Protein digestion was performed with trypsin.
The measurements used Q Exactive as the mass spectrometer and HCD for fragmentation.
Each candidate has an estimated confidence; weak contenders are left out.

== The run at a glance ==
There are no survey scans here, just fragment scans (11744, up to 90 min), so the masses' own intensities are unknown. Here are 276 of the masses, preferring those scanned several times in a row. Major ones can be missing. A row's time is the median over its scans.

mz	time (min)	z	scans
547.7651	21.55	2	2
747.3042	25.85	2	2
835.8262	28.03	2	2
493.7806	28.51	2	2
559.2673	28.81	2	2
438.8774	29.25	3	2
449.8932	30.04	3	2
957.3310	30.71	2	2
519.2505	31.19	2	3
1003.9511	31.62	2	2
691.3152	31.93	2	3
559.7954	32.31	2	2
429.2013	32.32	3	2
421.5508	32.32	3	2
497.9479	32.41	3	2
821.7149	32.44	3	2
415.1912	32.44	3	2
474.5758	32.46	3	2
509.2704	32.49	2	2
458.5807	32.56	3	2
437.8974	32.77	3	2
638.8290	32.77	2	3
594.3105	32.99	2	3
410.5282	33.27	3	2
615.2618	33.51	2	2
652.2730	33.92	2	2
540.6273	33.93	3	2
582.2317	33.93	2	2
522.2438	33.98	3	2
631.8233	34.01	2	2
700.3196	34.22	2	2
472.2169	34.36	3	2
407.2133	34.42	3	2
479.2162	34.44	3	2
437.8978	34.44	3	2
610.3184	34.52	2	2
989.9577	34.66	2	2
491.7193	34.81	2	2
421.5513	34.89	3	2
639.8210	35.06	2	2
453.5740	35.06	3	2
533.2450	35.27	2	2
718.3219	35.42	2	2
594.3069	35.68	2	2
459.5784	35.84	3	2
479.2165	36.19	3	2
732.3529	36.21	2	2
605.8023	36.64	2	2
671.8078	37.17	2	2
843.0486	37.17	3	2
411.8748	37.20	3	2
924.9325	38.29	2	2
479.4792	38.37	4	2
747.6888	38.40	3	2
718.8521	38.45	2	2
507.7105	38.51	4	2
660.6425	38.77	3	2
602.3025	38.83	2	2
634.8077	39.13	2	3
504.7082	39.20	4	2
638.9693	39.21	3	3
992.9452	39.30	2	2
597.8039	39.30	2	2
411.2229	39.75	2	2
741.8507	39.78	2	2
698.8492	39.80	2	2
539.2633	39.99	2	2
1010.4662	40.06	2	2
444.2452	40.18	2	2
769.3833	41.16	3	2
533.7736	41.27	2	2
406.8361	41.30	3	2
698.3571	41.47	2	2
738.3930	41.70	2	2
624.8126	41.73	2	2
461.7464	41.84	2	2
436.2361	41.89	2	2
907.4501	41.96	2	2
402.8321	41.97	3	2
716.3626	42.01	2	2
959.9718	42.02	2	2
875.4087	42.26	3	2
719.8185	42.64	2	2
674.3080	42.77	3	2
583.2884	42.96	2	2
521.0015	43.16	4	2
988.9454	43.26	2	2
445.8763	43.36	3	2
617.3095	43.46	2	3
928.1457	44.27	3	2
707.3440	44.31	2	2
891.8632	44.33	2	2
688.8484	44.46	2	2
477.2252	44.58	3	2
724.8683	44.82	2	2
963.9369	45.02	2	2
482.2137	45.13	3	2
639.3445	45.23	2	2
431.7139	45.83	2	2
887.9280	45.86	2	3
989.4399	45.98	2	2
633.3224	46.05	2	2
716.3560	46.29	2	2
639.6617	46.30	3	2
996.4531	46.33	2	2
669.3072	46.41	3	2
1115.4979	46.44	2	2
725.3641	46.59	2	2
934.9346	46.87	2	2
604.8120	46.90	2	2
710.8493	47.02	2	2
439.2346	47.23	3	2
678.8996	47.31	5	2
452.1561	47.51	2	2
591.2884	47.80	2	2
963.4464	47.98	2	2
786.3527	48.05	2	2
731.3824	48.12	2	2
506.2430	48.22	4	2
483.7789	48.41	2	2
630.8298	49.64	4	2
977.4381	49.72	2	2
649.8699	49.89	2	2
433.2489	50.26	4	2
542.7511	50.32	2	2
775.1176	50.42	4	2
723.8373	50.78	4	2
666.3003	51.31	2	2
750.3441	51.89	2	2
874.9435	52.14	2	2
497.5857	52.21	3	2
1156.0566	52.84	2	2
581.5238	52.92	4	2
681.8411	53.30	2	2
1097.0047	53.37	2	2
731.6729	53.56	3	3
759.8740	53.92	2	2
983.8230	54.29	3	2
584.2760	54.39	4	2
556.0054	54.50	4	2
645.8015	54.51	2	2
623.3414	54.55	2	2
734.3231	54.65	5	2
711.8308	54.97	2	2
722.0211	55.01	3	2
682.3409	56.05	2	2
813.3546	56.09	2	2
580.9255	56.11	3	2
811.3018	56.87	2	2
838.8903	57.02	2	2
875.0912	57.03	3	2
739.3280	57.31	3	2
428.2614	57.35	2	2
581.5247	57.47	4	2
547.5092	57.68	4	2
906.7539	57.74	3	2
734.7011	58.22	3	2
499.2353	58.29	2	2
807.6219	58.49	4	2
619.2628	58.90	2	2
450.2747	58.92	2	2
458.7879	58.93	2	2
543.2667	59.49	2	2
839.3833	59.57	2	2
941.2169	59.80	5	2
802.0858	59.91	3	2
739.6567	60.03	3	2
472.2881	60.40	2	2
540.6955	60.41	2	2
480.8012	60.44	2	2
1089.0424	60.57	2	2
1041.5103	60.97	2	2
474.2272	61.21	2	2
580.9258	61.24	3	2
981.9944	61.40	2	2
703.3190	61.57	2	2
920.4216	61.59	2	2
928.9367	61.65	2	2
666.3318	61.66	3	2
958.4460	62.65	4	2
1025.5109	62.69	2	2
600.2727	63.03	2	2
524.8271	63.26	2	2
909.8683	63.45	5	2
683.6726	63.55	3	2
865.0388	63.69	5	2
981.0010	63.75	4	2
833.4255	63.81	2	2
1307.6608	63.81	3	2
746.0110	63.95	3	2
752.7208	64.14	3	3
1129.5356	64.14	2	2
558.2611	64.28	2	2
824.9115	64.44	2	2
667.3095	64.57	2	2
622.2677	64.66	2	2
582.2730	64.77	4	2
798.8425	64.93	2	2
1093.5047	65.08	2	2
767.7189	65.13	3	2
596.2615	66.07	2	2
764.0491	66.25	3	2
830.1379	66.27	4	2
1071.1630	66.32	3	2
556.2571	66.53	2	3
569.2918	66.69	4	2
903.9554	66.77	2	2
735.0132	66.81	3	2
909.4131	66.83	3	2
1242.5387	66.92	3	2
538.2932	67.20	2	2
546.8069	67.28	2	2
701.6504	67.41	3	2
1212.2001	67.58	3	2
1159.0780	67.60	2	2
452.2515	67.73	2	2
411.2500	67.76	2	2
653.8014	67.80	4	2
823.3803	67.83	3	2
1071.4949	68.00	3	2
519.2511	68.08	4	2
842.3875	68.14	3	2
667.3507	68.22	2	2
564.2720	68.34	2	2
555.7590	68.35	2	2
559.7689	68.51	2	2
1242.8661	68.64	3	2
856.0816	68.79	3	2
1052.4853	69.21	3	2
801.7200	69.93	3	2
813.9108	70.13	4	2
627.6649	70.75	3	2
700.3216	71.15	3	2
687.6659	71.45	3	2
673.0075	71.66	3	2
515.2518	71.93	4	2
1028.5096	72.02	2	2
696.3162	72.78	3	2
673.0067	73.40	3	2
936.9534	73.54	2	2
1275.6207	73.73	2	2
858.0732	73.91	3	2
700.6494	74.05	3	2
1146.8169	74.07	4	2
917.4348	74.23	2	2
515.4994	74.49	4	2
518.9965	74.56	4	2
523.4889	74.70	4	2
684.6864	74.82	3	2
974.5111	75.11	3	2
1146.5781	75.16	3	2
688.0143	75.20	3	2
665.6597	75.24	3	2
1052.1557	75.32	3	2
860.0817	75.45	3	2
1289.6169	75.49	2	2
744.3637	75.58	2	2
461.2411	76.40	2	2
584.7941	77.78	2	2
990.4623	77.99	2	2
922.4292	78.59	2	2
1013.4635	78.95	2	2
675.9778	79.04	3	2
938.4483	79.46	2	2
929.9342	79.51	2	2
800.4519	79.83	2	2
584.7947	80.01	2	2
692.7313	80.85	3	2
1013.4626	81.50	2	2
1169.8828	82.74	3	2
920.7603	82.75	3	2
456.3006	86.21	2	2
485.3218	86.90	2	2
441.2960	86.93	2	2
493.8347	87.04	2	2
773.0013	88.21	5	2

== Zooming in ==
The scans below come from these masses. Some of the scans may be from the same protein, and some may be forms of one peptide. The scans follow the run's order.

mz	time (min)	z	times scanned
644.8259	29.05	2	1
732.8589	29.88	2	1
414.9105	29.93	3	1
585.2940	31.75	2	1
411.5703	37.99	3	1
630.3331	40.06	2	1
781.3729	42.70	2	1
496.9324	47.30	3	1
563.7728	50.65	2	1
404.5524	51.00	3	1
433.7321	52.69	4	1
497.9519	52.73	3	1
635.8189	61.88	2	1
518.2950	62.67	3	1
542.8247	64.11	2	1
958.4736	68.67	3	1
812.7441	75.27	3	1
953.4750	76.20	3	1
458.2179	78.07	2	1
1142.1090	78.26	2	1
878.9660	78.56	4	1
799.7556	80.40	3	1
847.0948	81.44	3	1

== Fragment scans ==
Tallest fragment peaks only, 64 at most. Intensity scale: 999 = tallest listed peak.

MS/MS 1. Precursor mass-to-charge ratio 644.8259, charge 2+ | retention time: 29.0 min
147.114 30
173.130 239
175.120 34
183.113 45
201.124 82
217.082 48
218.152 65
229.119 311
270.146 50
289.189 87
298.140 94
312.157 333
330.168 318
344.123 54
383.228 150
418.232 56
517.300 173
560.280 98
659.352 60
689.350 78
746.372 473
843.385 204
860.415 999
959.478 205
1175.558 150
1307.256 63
Interpretation: IDTVNGGDVEAAK
Probability correct: 90%
Labelled peaks: y1 at 147.114, a2 at 201.124, int. DT at 217.082, y2 at 218.152, b2 at 229.119, y3 at 289.189, b3-H2O at 312.157, b3 at 330.168, int. NGGD at 344.123, y4 at 418.232, y5 at 517.300, y7 at 689.350, y8 at 746.372, y9-NH3 at 843.385, y9 at 860.415, y10 at 959.478, y12 at 1175.558

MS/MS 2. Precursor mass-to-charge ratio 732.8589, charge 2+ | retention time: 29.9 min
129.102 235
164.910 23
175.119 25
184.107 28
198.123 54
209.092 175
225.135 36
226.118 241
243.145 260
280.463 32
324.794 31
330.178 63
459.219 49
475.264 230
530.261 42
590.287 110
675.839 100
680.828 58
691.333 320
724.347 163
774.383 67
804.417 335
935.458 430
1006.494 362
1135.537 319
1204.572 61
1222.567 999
Interpretation: NKSEAMLTDAQTR
Probability correct: 99%
Labelled peaks: y1 at 175.119, b2-H2O at 225.135, b2-NH3 at 226.118, b2 at 243.145, b3 at 330.178, b4 at 459.219, y4 at 475.264, b5 at 530.261, y5 at 590.287, y12^2 at 675.839, y6 at 691.333, precursor-NH3^2 at 724.347, b7 at 774.383, y7 at 804.417, y8 at 935.458, y9 at 1006.494, y10 at 1135.537, y11-H2O at 1204.572, y11 at 1222.567

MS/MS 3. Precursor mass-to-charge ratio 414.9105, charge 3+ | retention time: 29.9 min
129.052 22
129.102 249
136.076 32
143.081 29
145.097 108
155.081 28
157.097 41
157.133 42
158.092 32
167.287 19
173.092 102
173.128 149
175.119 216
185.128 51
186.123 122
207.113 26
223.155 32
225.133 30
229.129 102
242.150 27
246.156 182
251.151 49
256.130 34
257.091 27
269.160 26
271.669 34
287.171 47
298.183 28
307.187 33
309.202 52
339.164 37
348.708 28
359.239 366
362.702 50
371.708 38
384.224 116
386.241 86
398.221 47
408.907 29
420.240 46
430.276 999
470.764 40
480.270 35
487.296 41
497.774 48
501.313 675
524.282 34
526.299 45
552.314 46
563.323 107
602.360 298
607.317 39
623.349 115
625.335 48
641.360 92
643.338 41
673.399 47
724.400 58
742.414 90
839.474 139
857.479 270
Interpretation: VGKTPSATAALAR
Probability correct: 99%
Labelled peaks: a2 at 129.102, int. AA at 143.081, int. AT-CO at 145.097, int. AT-H2O at 155.081, b2 at 157.097, int. AL-CO at 157.133, y1-NH3 at 158.092, int. AT at 173.092, y1 at 175.119, int. AL at 185.128, int. GK at 186.123, y2-NH3 at 229.129, b5^2 at 242.150, y2 at 246.156, int. PSA at 256.130, int. GKT-H2O at 269.160, int. GKT at 287.171, y3 at 359.239, b8-H2O^2 at 362.702, b8^2 at 371.708, int. GKTP at 384.224, b4 at 386.241, b9-H2O^2 at 398.221, precursor-H2O^3 at 408.907, y9-H2O^2 at 420.240, y4 at 430.276, y10-H2O^2 at 470.764, y5 at 501.313, b6-H2O at 552.314, y12-H2O^2 at 563.323, y6 at 602.360, b7-H2O at 623.349, b7 at 641.360, y7 at 673.399, b8-H2O at 724.400, b8 at 742.414, y9-H2O at 839.474, y9 at 857.479

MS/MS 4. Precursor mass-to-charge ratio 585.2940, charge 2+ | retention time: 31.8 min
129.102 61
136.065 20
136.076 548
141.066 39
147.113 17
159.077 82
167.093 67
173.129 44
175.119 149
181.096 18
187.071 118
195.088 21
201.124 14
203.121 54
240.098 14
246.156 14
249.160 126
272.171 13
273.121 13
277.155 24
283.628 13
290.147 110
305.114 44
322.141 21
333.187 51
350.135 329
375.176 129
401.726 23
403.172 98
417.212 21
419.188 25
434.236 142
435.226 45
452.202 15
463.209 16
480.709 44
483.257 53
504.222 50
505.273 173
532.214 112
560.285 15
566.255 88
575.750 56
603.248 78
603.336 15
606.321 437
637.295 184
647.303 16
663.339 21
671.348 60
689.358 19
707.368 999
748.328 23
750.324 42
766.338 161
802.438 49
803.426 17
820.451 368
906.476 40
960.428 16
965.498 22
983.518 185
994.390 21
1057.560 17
Interpretation: GEYLTTATGTR
Probability correct: 99%
Labelled peaks: Imm-Y at 136.076, a2 at 159.077, y1 at 175.119, b2 at 187.071, int. YL-CO at 249.160, int. YL at 277.155, a3 at 322.141, y3 at 333.187, b3 at 350.135, y8-H2O^2 at 401.726, y4-NH3 at 417.212, y4 at 434.236, y9-H2O^2 at 483.257, y5 at 505.273, y6 at 606.321, b6-H2O at 647.303, y7-H2O at 689.358, y7 at 707.368, y8-H2O at 802.438, y8-NH3 at 803.426, y8 at 820.451, y9-H2O at 965.498, y9 at 983.518

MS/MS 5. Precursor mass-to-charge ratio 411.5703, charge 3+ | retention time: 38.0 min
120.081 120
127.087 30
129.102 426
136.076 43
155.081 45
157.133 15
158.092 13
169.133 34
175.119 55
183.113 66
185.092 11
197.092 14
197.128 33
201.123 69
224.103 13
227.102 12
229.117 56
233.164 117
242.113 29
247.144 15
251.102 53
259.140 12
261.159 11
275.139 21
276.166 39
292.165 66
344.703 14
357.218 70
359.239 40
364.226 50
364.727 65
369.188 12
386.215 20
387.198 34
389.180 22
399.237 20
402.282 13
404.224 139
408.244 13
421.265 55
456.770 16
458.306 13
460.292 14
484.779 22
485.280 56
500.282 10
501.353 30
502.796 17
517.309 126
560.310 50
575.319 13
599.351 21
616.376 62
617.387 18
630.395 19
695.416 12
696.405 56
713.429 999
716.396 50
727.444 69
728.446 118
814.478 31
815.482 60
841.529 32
Interpretation: LDYKPVIQTR
Probability correct: 99%
Labelled peaks: Imm-Y at 136.076, y1-NH3 at 158.092, int. PV-CO at 169.133, y1 at 175.119, int. PV at 197.128, a2 at 201.123, b2 at 229.117, y2-NH3 at 259.140, y2 at 276.166, int. YK at 292.165, y6^2 at 357.218, y3-H2O at 386.215, y3-NH3 at 387.198, y3 at 404.224, y7^2 at 421.265, y4-NH3 at 500.282, y8^2 at 502.796, y4 at 517.309, y9^2 at 560.310, y5-NH3 at 599.351, y5 at 616.376, y6-H2O at 695.416, y6-NH3 at 696.405, y6 at 713.429, b6 at 716.396, y7 at 841.529
Likely also present: FIGPSPEVVRK, charge 3, m/z 410.24; its peaks: b2 at 261.159, y3 at 402.282, y4 at 501.353, y5 at 630.395, y6 at 727.444, y7 at 814.478

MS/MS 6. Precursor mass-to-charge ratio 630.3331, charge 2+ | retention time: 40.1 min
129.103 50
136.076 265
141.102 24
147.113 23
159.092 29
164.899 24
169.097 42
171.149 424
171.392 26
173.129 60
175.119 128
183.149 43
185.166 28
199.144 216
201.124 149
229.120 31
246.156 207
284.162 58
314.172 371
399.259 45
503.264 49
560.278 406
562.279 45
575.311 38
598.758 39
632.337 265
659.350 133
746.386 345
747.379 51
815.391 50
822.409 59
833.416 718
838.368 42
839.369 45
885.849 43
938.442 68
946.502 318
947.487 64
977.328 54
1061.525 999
Interpretation: VVDLSNGSELAR
Probability correct: 99%
Labelled peaks: a2 at 171.149, int. LS-CO at 173.129, y1 at 175.119, b2 at 199.144, int. LS at 201.124, int. DL at 229.120, y2 at 246.156, b3 at 314.172, y5 at 575.311, y6 at 632.337, y7 at 746.386, y8-H2O at 815.391, y8 at 833.416, y9 at 946.502, y10 at 1061.525

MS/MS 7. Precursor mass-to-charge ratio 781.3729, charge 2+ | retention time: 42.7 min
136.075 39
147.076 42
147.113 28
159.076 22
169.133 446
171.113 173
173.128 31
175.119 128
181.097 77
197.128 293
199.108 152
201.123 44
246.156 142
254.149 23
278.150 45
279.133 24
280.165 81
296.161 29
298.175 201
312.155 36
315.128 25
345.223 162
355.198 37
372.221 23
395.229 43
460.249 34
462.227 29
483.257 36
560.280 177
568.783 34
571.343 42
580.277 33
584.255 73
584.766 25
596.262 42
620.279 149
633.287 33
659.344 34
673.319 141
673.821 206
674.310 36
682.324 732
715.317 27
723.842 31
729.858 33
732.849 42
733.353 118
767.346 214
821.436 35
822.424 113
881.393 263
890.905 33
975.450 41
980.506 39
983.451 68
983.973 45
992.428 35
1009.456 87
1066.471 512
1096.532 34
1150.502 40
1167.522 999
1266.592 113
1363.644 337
Interpretation: PTPVTGQNFC(cam)DVAR
Probability correct: 99%
Labelled peaks: int. TG at 159.076, int. PV-CO at 169.133, a2 at 171.113, int. VT-CO at 173.128, y1 at 175.119, b2-H2O at 181.097, int. PV at 197.128, b2 at 199.108, int. VT at 201.123, y2 at 246.156, b3-H2O at 278.150, int. TPV-H2O at 280.165, b3 at 296.161, int. TPV at 298.175, y3 at 345.223, int. PVTG at 355.198, b4 at 395.229, y4 at 460.249, int. PVTGQ at 483.257, y5 at 620.279, y12-H2O^2 at 673.319, y12-H2O^2 iso1 at 673.821, y12^2 at 682.324, y13-H2O^2 at 723.842, y13^2 at 732.849, y6 at 767.346, y7 at 881.393, y8-NH3 at 992.428, y8 at 1009.456, y9 at 1066.471, y10-NH3 at 1150.502, y10 at 1167.522, y11 at 1266.592, y12 at 1363.644

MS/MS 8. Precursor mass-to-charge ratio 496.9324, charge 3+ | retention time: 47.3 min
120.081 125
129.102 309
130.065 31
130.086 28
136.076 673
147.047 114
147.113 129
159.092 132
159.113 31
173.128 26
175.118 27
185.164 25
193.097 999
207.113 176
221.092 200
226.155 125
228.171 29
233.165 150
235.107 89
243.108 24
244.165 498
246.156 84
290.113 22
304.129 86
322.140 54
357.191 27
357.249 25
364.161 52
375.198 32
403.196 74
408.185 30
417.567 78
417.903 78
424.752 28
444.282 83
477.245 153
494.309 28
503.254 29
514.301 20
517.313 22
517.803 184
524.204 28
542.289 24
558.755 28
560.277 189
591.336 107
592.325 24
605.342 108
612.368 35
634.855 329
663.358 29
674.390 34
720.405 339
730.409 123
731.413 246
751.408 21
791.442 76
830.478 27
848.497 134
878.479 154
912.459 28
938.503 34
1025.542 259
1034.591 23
Interpretation: GYSFSVKPEHLPK
Probability correct: 99%
Labelled peaks: Imm-F at 120.081, y1-H2O at 129.102, y1-NH3 at 130.086, Imm-Y at 136.076, y1 at 147.113, a2 at 193.097, int. SF-CO at 207.113, b2 at 221.092, y2-H2O at 226.155, int. VK at 228.171, int. SF at 235.107, y2 at 244.165, b3-H2O at 290.113, int. SFS-H2O at 304.129, int. SFS at 322.140, y3 at 357.249, int. PEH at 364.161, y7^2 at 424.752, int. PEHL at 477.245, y4 at 494.309, y9^2 at 517.803, y10^2 at 591.336, y5-H2O at 605.342, y11^2 at 634.855, y6 at 720.405, y7 at 848.497, y9 at 1034.591

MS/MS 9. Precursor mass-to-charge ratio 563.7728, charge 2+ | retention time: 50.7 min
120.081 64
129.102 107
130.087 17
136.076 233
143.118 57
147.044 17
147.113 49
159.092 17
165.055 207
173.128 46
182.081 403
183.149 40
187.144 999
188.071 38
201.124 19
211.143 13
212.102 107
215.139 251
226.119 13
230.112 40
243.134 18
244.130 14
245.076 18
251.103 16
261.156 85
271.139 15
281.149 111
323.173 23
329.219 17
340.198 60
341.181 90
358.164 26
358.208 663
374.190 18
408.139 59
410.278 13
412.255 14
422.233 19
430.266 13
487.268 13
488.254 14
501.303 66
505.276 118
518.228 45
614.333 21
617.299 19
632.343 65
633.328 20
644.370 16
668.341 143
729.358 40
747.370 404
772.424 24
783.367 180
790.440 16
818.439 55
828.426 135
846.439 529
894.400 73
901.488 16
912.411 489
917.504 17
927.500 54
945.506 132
Interpretation: TLEDYFPNK
Probability correct: 99%
Labelled peaks: Imm-F at 120.081, y1-H2O at 129.102, y1-NH3 at 130.087, Imm-Y at 136.076, y1 at 147.113, a2 at 187.144, int. PN at 212.102, b2 at 215.139, int. LE at 243.134, y2-NH3 at 244.130, int. ED at 245.076, y2 at 261.156, y3-H2O at 340.198, y3-NH3 at 341.181, y3 at 358.208, int. EDY at 408.139, y4-H2O at 487.268, y4-NH3 at 488.254, y4 at 505.276, y5 at 668.341, y6 at 783.367, y7-H2O at 894.400, y7 at 912.411

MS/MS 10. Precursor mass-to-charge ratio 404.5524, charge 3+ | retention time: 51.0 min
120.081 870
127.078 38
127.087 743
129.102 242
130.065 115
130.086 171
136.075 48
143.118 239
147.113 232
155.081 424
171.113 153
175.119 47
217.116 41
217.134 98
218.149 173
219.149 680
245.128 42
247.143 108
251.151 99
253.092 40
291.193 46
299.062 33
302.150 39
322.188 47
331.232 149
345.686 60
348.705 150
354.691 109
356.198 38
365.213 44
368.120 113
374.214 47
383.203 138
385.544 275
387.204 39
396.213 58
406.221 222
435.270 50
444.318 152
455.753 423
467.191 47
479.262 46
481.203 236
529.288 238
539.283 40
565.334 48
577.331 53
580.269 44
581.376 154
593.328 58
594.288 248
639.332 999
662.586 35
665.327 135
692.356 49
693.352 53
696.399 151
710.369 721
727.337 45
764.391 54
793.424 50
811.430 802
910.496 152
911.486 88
Interpretation: GPFVDDHLLAK
Probability correct: 99%
Labelled peaks: Imm-F at 120.081, a2 at 127.087, y1-H2O at 129.102, y1-NH3 at 130.086, y1 at 147.113, b2 at 155.081, int. PF-CO at 217.134, y2 at 218.149, int. FV-CO at 219.149, int. PF at 245.128, int. FV at 247.143, int. HL at 251.151, int. DH at 253.092, y5^2 at 291.193, b3 at 302.150, y3 at 331.232, y6^2 at 348.705, int. DDH at 368.120, b4-H2O at 383.203, y10^3 at 385.544, y7^2 at 406.221, int. HLLA at 435.270, y4 at 444.318, y8^2 at 455.753, int. VDDH at 467.191, int. DHLL at 479.262, int. DDHL at 481.203, y9^2 at 529.288, y5 at 581.376, y6 at 696.399, y7-H2O at 793.424, y7 at 811.430, y8 at 910.496

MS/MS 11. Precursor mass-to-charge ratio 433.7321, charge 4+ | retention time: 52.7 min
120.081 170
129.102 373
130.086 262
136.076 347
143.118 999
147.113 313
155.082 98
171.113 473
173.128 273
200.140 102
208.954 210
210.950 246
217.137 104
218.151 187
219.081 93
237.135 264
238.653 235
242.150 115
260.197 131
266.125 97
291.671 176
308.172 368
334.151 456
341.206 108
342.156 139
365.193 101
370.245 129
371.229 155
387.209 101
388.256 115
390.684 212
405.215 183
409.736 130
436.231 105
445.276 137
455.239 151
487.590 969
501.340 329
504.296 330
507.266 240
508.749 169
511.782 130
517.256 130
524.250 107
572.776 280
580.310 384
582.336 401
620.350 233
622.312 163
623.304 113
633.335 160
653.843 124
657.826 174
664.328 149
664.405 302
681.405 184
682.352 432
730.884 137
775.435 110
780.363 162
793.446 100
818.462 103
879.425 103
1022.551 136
Interpretation: GLTPGFHGFHVHQVAK
Probability correct: 99%
Labelled peaks: Imm-F at 120.081, y1-H2O at 129.102, y1-NH3 at 130.086, a2 at 143.118, y1 at 147.113, int. PG at 155.082, b2 at 171.113, y2-H2O at 200.140, y2 at 218.151, int. HQ at 266.125, y5^2 at 291.671, y6^2 at 341.206, int. GFH at 342.156, int. VHQ at 365.193, y10^3 at 387.209, y7^2 at 409.736, y11^3 at 436.231, y4 at 445.276, y12^3 at 455.239, y13^3 at 487.590, y9^2 at 511.782, b10-H2O^2 at 517.256, y10^2 at 580.310, y5 at 582.336, y11^2 at 653.843, y6 at 681.405, y12^2 at 682.352, y13^2 at 730.884, y7 at 818.462, y9 at 1022.551
Likely also present: VHAPVEYLQIK, charge 3, m/z 432.92; its peaks: b2 at 237.135, y2 at 260.197, b3 at 308.172, y3 at 388.256, y4 at 501.340, b5 at 504.296, b6 at 633.335, y5 at 664.405, y6 at 793.446

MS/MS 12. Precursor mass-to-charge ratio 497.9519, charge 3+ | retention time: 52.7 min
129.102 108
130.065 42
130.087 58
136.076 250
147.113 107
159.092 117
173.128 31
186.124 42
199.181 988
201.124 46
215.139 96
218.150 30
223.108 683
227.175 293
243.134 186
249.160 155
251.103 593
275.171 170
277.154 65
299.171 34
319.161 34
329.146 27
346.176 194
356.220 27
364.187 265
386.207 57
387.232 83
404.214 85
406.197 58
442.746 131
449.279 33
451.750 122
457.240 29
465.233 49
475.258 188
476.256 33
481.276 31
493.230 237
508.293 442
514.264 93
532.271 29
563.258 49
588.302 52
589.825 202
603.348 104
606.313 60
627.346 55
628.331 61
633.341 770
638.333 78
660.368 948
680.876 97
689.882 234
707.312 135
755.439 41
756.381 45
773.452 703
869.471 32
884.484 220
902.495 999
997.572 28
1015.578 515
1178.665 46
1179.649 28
Interpretation: ILSYIEIGKAEGAK
Probability correct: 99%
Labelled peaks: y1-H2O at 129.102, y1-NH3 at 130.087, Imm-Y at 136.076, y1 at 147.113, int. GK at 186.124, a2 at 199.181, y2-NH3 at 201.124, int. IE-CO at 215.139, y2 at 218.150, int. SY-CO at 223.108, b2 at 227.175, int. IE at 243.134, int. YI-CO at 249.160, int. SY at 251.103, y3 at 275.171, int. YI at 277.154, int. AEGA at 329.146, int. LSY-H2O at 346.176, int. IEI at 356.220, int. LSY at 364.187, y4-H2O at 386.207, y8^2 at 387.232, y4 at 404.214, int. YIE at 406.197, y9-H2O^2 at 442.746, y9^2 at 451.750, y5-H2O at 457.240, int. SYIE at 493.230, y10^2 at 508.293, y11^2 at 589.825, y6 at 603.348, y12^2 at 633.341, y7 at 660.368, y13-H2O^2 at 680.876, y13^2 at 689.882, y8-H2O at 755.439, y8 at 773.452, y9-H2O at 884.484, y9 at 902.495, y10-H2O at 997.572, y10 at 1015.578

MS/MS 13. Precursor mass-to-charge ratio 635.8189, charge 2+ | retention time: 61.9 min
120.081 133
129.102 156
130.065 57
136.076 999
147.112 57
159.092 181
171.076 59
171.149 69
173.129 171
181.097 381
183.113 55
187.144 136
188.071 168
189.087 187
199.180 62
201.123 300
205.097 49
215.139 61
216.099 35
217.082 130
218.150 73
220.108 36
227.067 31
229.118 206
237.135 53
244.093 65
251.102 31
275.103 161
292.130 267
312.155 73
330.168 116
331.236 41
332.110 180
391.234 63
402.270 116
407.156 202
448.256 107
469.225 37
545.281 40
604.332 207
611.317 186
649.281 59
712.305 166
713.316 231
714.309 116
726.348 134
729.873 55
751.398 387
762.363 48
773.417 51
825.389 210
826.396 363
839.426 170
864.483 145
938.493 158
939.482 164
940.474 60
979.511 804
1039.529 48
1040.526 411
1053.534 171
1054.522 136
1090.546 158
Interpretation: YQDLFSDALAK
Probability correct: 99%
Labelled peaks: Imm-F at 120.081, y1-H2O at 129.102, Imm-Y at 136.076, y1 at 147.112, y2-NH3 at 201.123, int. QD-CO at 216.099, y2 at 218.150, int. DL at 229.118, int. QD at 244.093, b2-NH3 at 275.103, b2 at 292.130, y3 at 331.236, y4 at 402.270, b3 at 407.156, y10-H2O^2 at 545.281, y6 at 604.332, y7 at 751.398, y8 at 864.483, y9 at 979.511, y10-NH3 at 1090.546

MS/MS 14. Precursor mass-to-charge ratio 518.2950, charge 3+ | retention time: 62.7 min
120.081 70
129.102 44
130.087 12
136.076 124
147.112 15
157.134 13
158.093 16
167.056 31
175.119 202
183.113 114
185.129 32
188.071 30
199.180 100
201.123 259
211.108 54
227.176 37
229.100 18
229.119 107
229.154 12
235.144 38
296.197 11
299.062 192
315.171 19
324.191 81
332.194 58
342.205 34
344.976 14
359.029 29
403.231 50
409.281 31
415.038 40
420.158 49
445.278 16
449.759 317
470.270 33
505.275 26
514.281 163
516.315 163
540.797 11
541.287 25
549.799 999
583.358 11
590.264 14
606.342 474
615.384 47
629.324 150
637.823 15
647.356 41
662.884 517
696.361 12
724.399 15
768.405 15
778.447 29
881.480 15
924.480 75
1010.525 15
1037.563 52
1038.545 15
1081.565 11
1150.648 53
Interpretation: EVLIAELRPELDR
Probability correct: 99%
Labelled peaks: int. IA-CO at 157.134, y1-NH3 at 158.093, y1 at 175.119, int. IA at 185.129, int. LI-CO at 199.180, a2 at 201.123, b2-H2O at 211.108, int. LI at 227.176, b2 at 229.119, y5^2 at 315.171, b3-H2O at 324.191, b3 at 342.205, y3 at 403.231, y7^2 at 449.759, int. AELR at 470.270, y8-H2O^2 at 505.275, y8^2 at 514.281, y9-H2O^2 at 540.797, y9-NH3^2 at 541.287, y9^2 at 549.799, y10^2 at 606.342, y5 at 629.324, y11^2 at 662.884, y6-NH3 at 768.405, y7-NH3 at 881.480, y8-NH3 at 1010.525, y9-NH3 at 1081.565, b10 at 1150.648

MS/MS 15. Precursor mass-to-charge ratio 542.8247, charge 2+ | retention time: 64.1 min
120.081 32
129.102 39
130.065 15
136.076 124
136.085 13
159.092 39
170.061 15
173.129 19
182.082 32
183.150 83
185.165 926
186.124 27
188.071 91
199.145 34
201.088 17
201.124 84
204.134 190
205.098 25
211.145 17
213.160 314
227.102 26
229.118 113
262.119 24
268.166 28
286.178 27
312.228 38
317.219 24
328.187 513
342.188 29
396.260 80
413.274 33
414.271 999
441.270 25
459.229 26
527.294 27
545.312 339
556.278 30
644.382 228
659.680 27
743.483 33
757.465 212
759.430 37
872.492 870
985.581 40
Interpretation: VIDLVMPIGK
Probability correct: 99%
Labelled peaks: y1-H2O at 129.102, int. PI-CO at 183.150, a2 at 185.165, y2-H2O at 186.124, int. ID-CO at 201.124, y2 at 204.134, int. PI at 211.145, b2 at 213.160, int. ID at 229.118, int. PIG at 268.166, y3 at 317.219, b3 at 328.187, int. MPI at 342.188, y4-H2O at 396.260, a4 at 413.274, y4 at 414.271, b4 at 441.270, int. DLVM at 459.229, y5 at 545.312, y6 at 644.382, y7 at 757.465, y8 at 872.492, y9 at 985.581

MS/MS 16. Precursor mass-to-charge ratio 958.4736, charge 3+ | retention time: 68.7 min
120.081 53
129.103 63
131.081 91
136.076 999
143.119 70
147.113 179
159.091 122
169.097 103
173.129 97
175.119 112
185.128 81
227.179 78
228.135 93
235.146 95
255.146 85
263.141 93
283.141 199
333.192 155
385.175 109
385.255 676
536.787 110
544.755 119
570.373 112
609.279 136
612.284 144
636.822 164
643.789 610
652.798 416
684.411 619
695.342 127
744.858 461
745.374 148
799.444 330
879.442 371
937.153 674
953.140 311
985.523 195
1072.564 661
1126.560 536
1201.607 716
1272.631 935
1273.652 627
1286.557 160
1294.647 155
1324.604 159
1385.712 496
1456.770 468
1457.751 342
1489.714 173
Interpretation: IADRM(ox)EENLESIALAESWDNGKPIR
Probability correct: 99%
Labelled peaks: Imm-W at 159.091, y1 at 175.119, b2 at 185.128, int. NL at 228.135, y3 at 385.255, y9^2 at 536.787, b9^2 at 544.755, y5 at 570.373, b10^2 at 609.279, y11^2 at 636.822, b11-H2O^2 at 643.789, b11^2 at 652.798, y6 at 684.411, b13^2 at 744.858, y7 at 799.444, y8 at 985.523, y9 at 1072.564, y10 at 1201.607, y11 at 1272.631, b11-H2O at 1286.557, y12 at 1385.712, y13 at 1456.770

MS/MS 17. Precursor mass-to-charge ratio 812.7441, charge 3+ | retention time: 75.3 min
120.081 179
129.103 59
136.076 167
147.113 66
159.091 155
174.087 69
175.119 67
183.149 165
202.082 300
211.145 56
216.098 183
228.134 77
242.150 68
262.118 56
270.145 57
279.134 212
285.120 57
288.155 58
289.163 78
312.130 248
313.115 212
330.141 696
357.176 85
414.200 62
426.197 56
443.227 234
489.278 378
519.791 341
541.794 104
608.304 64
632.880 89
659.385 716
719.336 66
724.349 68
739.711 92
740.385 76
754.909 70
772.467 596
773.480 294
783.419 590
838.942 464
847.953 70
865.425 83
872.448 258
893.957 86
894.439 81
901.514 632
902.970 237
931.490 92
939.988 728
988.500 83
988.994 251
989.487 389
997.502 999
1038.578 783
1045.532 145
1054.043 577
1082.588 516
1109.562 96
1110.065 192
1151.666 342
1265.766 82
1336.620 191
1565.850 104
Interpretation: NSQLDGQQGEDLLHEIGITVNR
Probability correct: 99%
Labelled peaks: a2 at 174.087, y1 at 175.119, b2 at 202.082, int. SQ at 216.098, int. QL at 242.150, y2 at 289.163, b3-H2O at 312.130, b3-NH3 at 313.115, b3 at 330.141, int. QLD at 357.176, int. QLDG at 414.200, b4-NH3 at 426.197, b4 at 443.227, y4 at 489.278, y9^2 at 519.791, y11^2 at 632.880, y6 at 659.385, y13^2 at 754.909, y7 at 772.467, y14^2 at 783.419, y15-NH3^2 at 838.942, y8 at 901.514, y16-NH3^2 at 902.970, y17^2 at 939.988, y18-H2O^2 at 988.500, y18-NH3^2 at 988.994, y18^2 at 997.502, y9 at 1038.578, y19-NH3^2 at 1045.532, y19^2 at 1054.043, y20-NH3^2 at 1109.562, y20-NH3^2 iso1 at 1110.065, y10 at 1151.666, y14 at 1565.850

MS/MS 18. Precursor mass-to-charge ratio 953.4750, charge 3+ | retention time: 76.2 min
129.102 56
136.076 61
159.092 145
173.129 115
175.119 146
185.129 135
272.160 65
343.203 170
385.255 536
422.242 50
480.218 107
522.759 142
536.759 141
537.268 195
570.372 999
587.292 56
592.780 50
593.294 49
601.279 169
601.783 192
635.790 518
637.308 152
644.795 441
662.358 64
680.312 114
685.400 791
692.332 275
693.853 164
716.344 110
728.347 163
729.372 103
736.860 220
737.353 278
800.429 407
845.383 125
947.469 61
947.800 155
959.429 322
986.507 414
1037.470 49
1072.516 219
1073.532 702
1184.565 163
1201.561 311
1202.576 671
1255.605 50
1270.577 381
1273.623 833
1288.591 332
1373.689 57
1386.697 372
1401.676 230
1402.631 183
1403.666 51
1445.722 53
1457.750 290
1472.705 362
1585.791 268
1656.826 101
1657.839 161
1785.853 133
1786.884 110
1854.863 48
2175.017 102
Relative to scan 16, this peptide measures about 15.00 Da lighter. Shared peaks include scan 16's b2, y1, y3 and y5.
Interpretation: IADRMEENLESIALAESWDN(deam)GKPIR
Probability correct: 99%
Labelled peaks: Imm-W at 159.092, y1 at 175.119, b2 at 185.129, a3 at 272.160, y6^2 at 343.203, y3 at 385.255, b8^2 at 480.218, b9^2 at 536.759, y9^2 at 537.268, y5 at 570.372, b5 at 587.292, y10-H2O^2 at 592.780, b10^2 at 601.279, y10^2 at 601.783, b11-H2O^2 at 635.790, y11^2 at 637.308, b11^2 at 644.795, y6 at 685.400, b12-H2O^2 at 692.332, y12^2 at 693.853, b6 at 716.344, b13-NH3^2 at 728.347, y13^2 at 729.372, b13^2 at 736.860, y7 at 800.429, b7 at 845.383, precursor-H2O^3 at 947.469, precursor-NH3^3 at 947.800, b8 at 959.429, y8 at 986.507, b9 at 1072.516, y9 at 1073.532, y10-H2O at 1184.565, b10 at 1201.561, y10 at 1202.576, y11-H2O at 1255.605, b11-H2O at 1270.577, y11 at 1273.623, b11 at 1288.591, y12 at 1386.697, b12 at 1401.676, y13 at 1457.750, b13 at 1472.705, b14 at 1585.791, b15 at 1656.826, y15 at 1657.839, b16 at 1785.853, y16 at 1786.884, b17-H2O at 1854.863

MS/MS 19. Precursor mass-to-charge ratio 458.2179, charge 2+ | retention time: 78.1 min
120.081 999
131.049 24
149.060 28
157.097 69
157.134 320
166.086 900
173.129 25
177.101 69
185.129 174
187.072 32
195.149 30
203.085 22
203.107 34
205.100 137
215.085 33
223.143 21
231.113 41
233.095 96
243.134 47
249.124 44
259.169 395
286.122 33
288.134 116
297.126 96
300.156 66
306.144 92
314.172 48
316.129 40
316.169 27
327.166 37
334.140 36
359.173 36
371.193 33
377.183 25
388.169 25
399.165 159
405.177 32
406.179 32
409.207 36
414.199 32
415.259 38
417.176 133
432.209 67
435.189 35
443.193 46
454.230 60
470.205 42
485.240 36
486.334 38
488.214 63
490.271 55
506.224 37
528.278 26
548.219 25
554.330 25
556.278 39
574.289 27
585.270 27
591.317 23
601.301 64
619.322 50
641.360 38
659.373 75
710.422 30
Interpretation: ALEGFTMF
Probability correct: 95%
Labelled peaks: Imm-F at 120.081, a2 at 157.134, y1 at 166.086, b2 at 185.129, int. EG at 187.072, int. TM-CO at 205.100, int. TM-H2O at 215.085, int. FT-H2O at 231.113, int. TM at 233.095, int. LE at 243.134, int. FT at 249.124, int. GFT-H2O at 288.134, y2 at 297.126, int. LEG at 300.156, int. GFT at 306.144, b3 at 314.172, int. EGF-H2O at 316.129, int. EGF at 334.140, b4 at 371.193, int. EGFT at 435.189, b6-H2O at 601.301

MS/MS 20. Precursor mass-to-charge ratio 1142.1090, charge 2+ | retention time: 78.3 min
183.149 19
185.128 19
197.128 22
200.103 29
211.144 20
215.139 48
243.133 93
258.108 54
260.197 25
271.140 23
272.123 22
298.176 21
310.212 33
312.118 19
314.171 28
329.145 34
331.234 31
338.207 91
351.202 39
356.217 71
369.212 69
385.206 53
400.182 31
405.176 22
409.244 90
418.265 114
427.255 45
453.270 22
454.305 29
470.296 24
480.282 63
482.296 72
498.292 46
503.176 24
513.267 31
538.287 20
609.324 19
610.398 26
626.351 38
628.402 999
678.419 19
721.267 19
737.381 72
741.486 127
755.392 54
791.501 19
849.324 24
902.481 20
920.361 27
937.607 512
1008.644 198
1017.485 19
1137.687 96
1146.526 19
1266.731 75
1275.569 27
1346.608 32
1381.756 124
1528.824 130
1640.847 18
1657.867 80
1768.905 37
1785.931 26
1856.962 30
Interpretation: ELLAAQEFDEEAPVIPISALK
Probability correct: 99%
Labelled peaks: int. IP-CO at 183.149, int. LA at 185.128, int. PV at 197.128, int. AQ at 200.103, int. IP at 211.144, a2 at 215.139, b2 at 243.133, int. QE at 258.108, y2 at 260.197, int. AAQ at 271.140, int. PIS at 298.176, int. PVI at 310.212, int. AQE at 329.145, y3 at 331.234, b3-H2O at 338.207, b3 at 356.217, int. PISA at 369.212, int. AAQE at 400.182, int. QEF at 405.176, b4-H2O at 409.244, y4 at 418.265, b4 at 427.255, a5 at 470.296, b5-H2O at 480.282, int. PISAL at 482.296, b5 at 498.292, b6-NH3 at 609.324, b6 at 626.351, y6 at 628.402, b7-H2O at 737.381, y7 at 741.486, b7 at 755.392, y9 at 937.607, y10 at 1008.644, b9 at 1017.485, y11 at 1137.687, b10 at 1146.526, y12 at 1266.731, b11 at 1275.569, b12 at 1346.608, y13 at 1381.756, y14 at 1528.824, y15-NH3 at 1640.847, y15 at 1657.867, y16-NH3 at 1768.905, y16 at 1785.931, y17 at 1856.962

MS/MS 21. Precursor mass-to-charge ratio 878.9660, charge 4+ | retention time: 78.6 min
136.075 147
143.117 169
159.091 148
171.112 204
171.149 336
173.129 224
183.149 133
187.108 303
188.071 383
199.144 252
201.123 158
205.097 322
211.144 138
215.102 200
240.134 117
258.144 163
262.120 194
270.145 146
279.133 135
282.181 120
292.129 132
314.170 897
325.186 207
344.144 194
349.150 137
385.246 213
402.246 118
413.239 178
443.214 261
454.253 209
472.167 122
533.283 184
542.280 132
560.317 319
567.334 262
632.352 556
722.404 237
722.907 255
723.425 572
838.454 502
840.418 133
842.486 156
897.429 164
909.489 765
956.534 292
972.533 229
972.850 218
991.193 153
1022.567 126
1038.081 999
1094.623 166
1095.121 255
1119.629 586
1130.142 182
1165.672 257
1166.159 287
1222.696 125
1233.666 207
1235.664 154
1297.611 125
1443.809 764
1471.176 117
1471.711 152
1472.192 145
Interpretation: VVDVEGPSGDDLAAIPLGHQVPINPLADGVIAHAR
Probability correct: 99%
Labelled peaks: int. LG-CO at 143.117, int. LG at 171.112, a2 at 171.149, int. IP-CO at 183.149, int. VD-CO at 187.108, b2 at 199.144, int. IP at 211.144, int. VD at 215.102, int. AIP at 282.181, b3 at 314.170, int. QVP at 325.186, int. DVE at 344.144, a4 at 385.246, b4 at 413.239, int. VDVE at 443.214, y4 at 454.253, int. PSGDD at 472.167, int. PLGHQ at 533.283, b5 at 542.280, y11^2 at 560.317, y5 at 567.334, int. PLGHQV at 632.352, y14^2 at 722.404, y14^2 iso1 at 722.907, y7 at 723.425, y8 at 838.454, b9 at 840.418, y9 at 909.489, y30^3 at 991.193, y10 at 1022.567, y20^2 at 1038.081, y21^2 at 1094.623, y21^2 iso1 at 1095.121, y11 at 1119.629, y22^2 at 1130.142, y23^2 at 1165.672, y12 at 1233.666, y14 at 1443.809

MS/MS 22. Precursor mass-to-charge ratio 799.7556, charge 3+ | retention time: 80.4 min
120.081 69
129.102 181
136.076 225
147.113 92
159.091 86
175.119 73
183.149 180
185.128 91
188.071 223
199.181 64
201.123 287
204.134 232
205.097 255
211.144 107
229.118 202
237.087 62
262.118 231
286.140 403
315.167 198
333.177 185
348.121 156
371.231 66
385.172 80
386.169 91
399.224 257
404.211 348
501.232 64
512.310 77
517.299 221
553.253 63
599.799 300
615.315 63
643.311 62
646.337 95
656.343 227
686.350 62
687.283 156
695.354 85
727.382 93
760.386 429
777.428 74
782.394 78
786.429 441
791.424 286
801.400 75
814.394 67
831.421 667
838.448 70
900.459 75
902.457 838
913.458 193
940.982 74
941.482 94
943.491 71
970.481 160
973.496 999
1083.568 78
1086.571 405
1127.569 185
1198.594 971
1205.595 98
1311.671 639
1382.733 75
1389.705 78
Interpretation: DLGLLDADKADAIIAAANEIAEGK
Probability correct: 99%
Labelled peaks: y1-H2O at 129.102, y1 at 147.113, int. AI at 185.128, a2 at 201.123, y2 at 204.134, b2 at 229.118, b3 at 286.140, y3-H2O at 315.167, y3 at 333.177, a4 at 371.231, int. AANE at 386.169, b4 at 399.224, y4 at 404.211, b5 at 512.310, y5 at 517.299, b12^2 at 599.799, y6 at 646.337, b13^2 at 656.343, y7 at 760.386, y8-NH3 at 814.394, y8 at 831.421, y9 at 902.457, b19^2 at 940.982, b9 at 941.482, y10 at 973.496, y11 at 1086.571, b11 at 1127.569, b12 at 1198.594, b13 at 1311.671

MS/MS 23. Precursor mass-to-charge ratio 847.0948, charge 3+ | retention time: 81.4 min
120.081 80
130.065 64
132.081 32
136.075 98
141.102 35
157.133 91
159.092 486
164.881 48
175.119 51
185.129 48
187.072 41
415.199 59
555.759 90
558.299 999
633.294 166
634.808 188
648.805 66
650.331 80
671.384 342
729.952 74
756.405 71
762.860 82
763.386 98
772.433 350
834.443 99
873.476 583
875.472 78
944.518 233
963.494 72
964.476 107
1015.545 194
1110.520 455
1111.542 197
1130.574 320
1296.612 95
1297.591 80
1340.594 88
Interpretation: AIADAAHLAEM(ox)WLDAATTLPAGASR
Probability correct: 99%
Labelled peaks: a2 at 157.133, Imm-W at 159.092, y1 at 175.119, b2 at 185.129, int. AD at 187.072, int. WLD at 415.199, b11^2 at 555.759, y6 at 558.299, b12^2 at 648.805, b7 at 650.331, y7 at 671.384, b14^2 at 762.860, y8 at 772.433, b9 at 834.443, y9 at 873.476, y10 at 944.518, b10 at 963.494, y11 at 1015.545, b11 at 1110.520, y12 at 1130.574, b12 at 1296.612

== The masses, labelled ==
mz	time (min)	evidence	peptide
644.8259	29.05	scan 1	IDTVNGGDVEAAK
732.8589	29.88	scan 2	NKSEAMLTDAQTR
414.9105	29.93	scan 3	VGKTPSATAALAR
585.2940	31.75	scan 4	GEYLTTATGTR
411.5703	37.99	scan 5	LDYKPVIQTR
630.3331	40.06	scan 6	VVDLSNGSELAR
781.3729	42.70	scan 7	PTPVTGQNFC(cam)DVAR
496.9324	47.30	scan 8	GYSFSVKPEHLPK
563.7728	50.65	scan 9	TLEDYFPNK
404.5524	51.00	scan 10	GPFVDDHLLAK
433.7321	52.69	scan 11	GLTPGFHGFHVHQVAK
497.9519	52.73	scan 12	ILSYIEIGKAEGAK
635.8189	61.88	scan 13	YQDLFSDALAK
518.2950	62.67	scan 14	EVLIAELRPELDR
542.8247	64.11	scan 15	VIDLVMPIGK
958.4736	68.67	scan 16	IADRM(ox)EENLESIALAESWDNGKPIR
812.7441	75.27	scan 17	NSQLDGQQGEDLLHEIGITVNR
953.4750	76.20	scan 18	IADRMEENLESIALAESWDN(deam)GKPIR
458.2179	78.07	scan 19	ALEGFTMF
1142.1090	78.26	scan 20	ELLAAQEFDEEAPVIPISALK
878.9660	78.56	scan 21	VVDVEGPSGDDLAAIPLGHQVPINPLADGVIAHAR
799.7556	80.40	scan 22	DLGLLDADKADAIIAAANEIAEGK
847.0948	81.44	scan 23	AIADAAHLAEM(ox)WLDAATTLPAGASR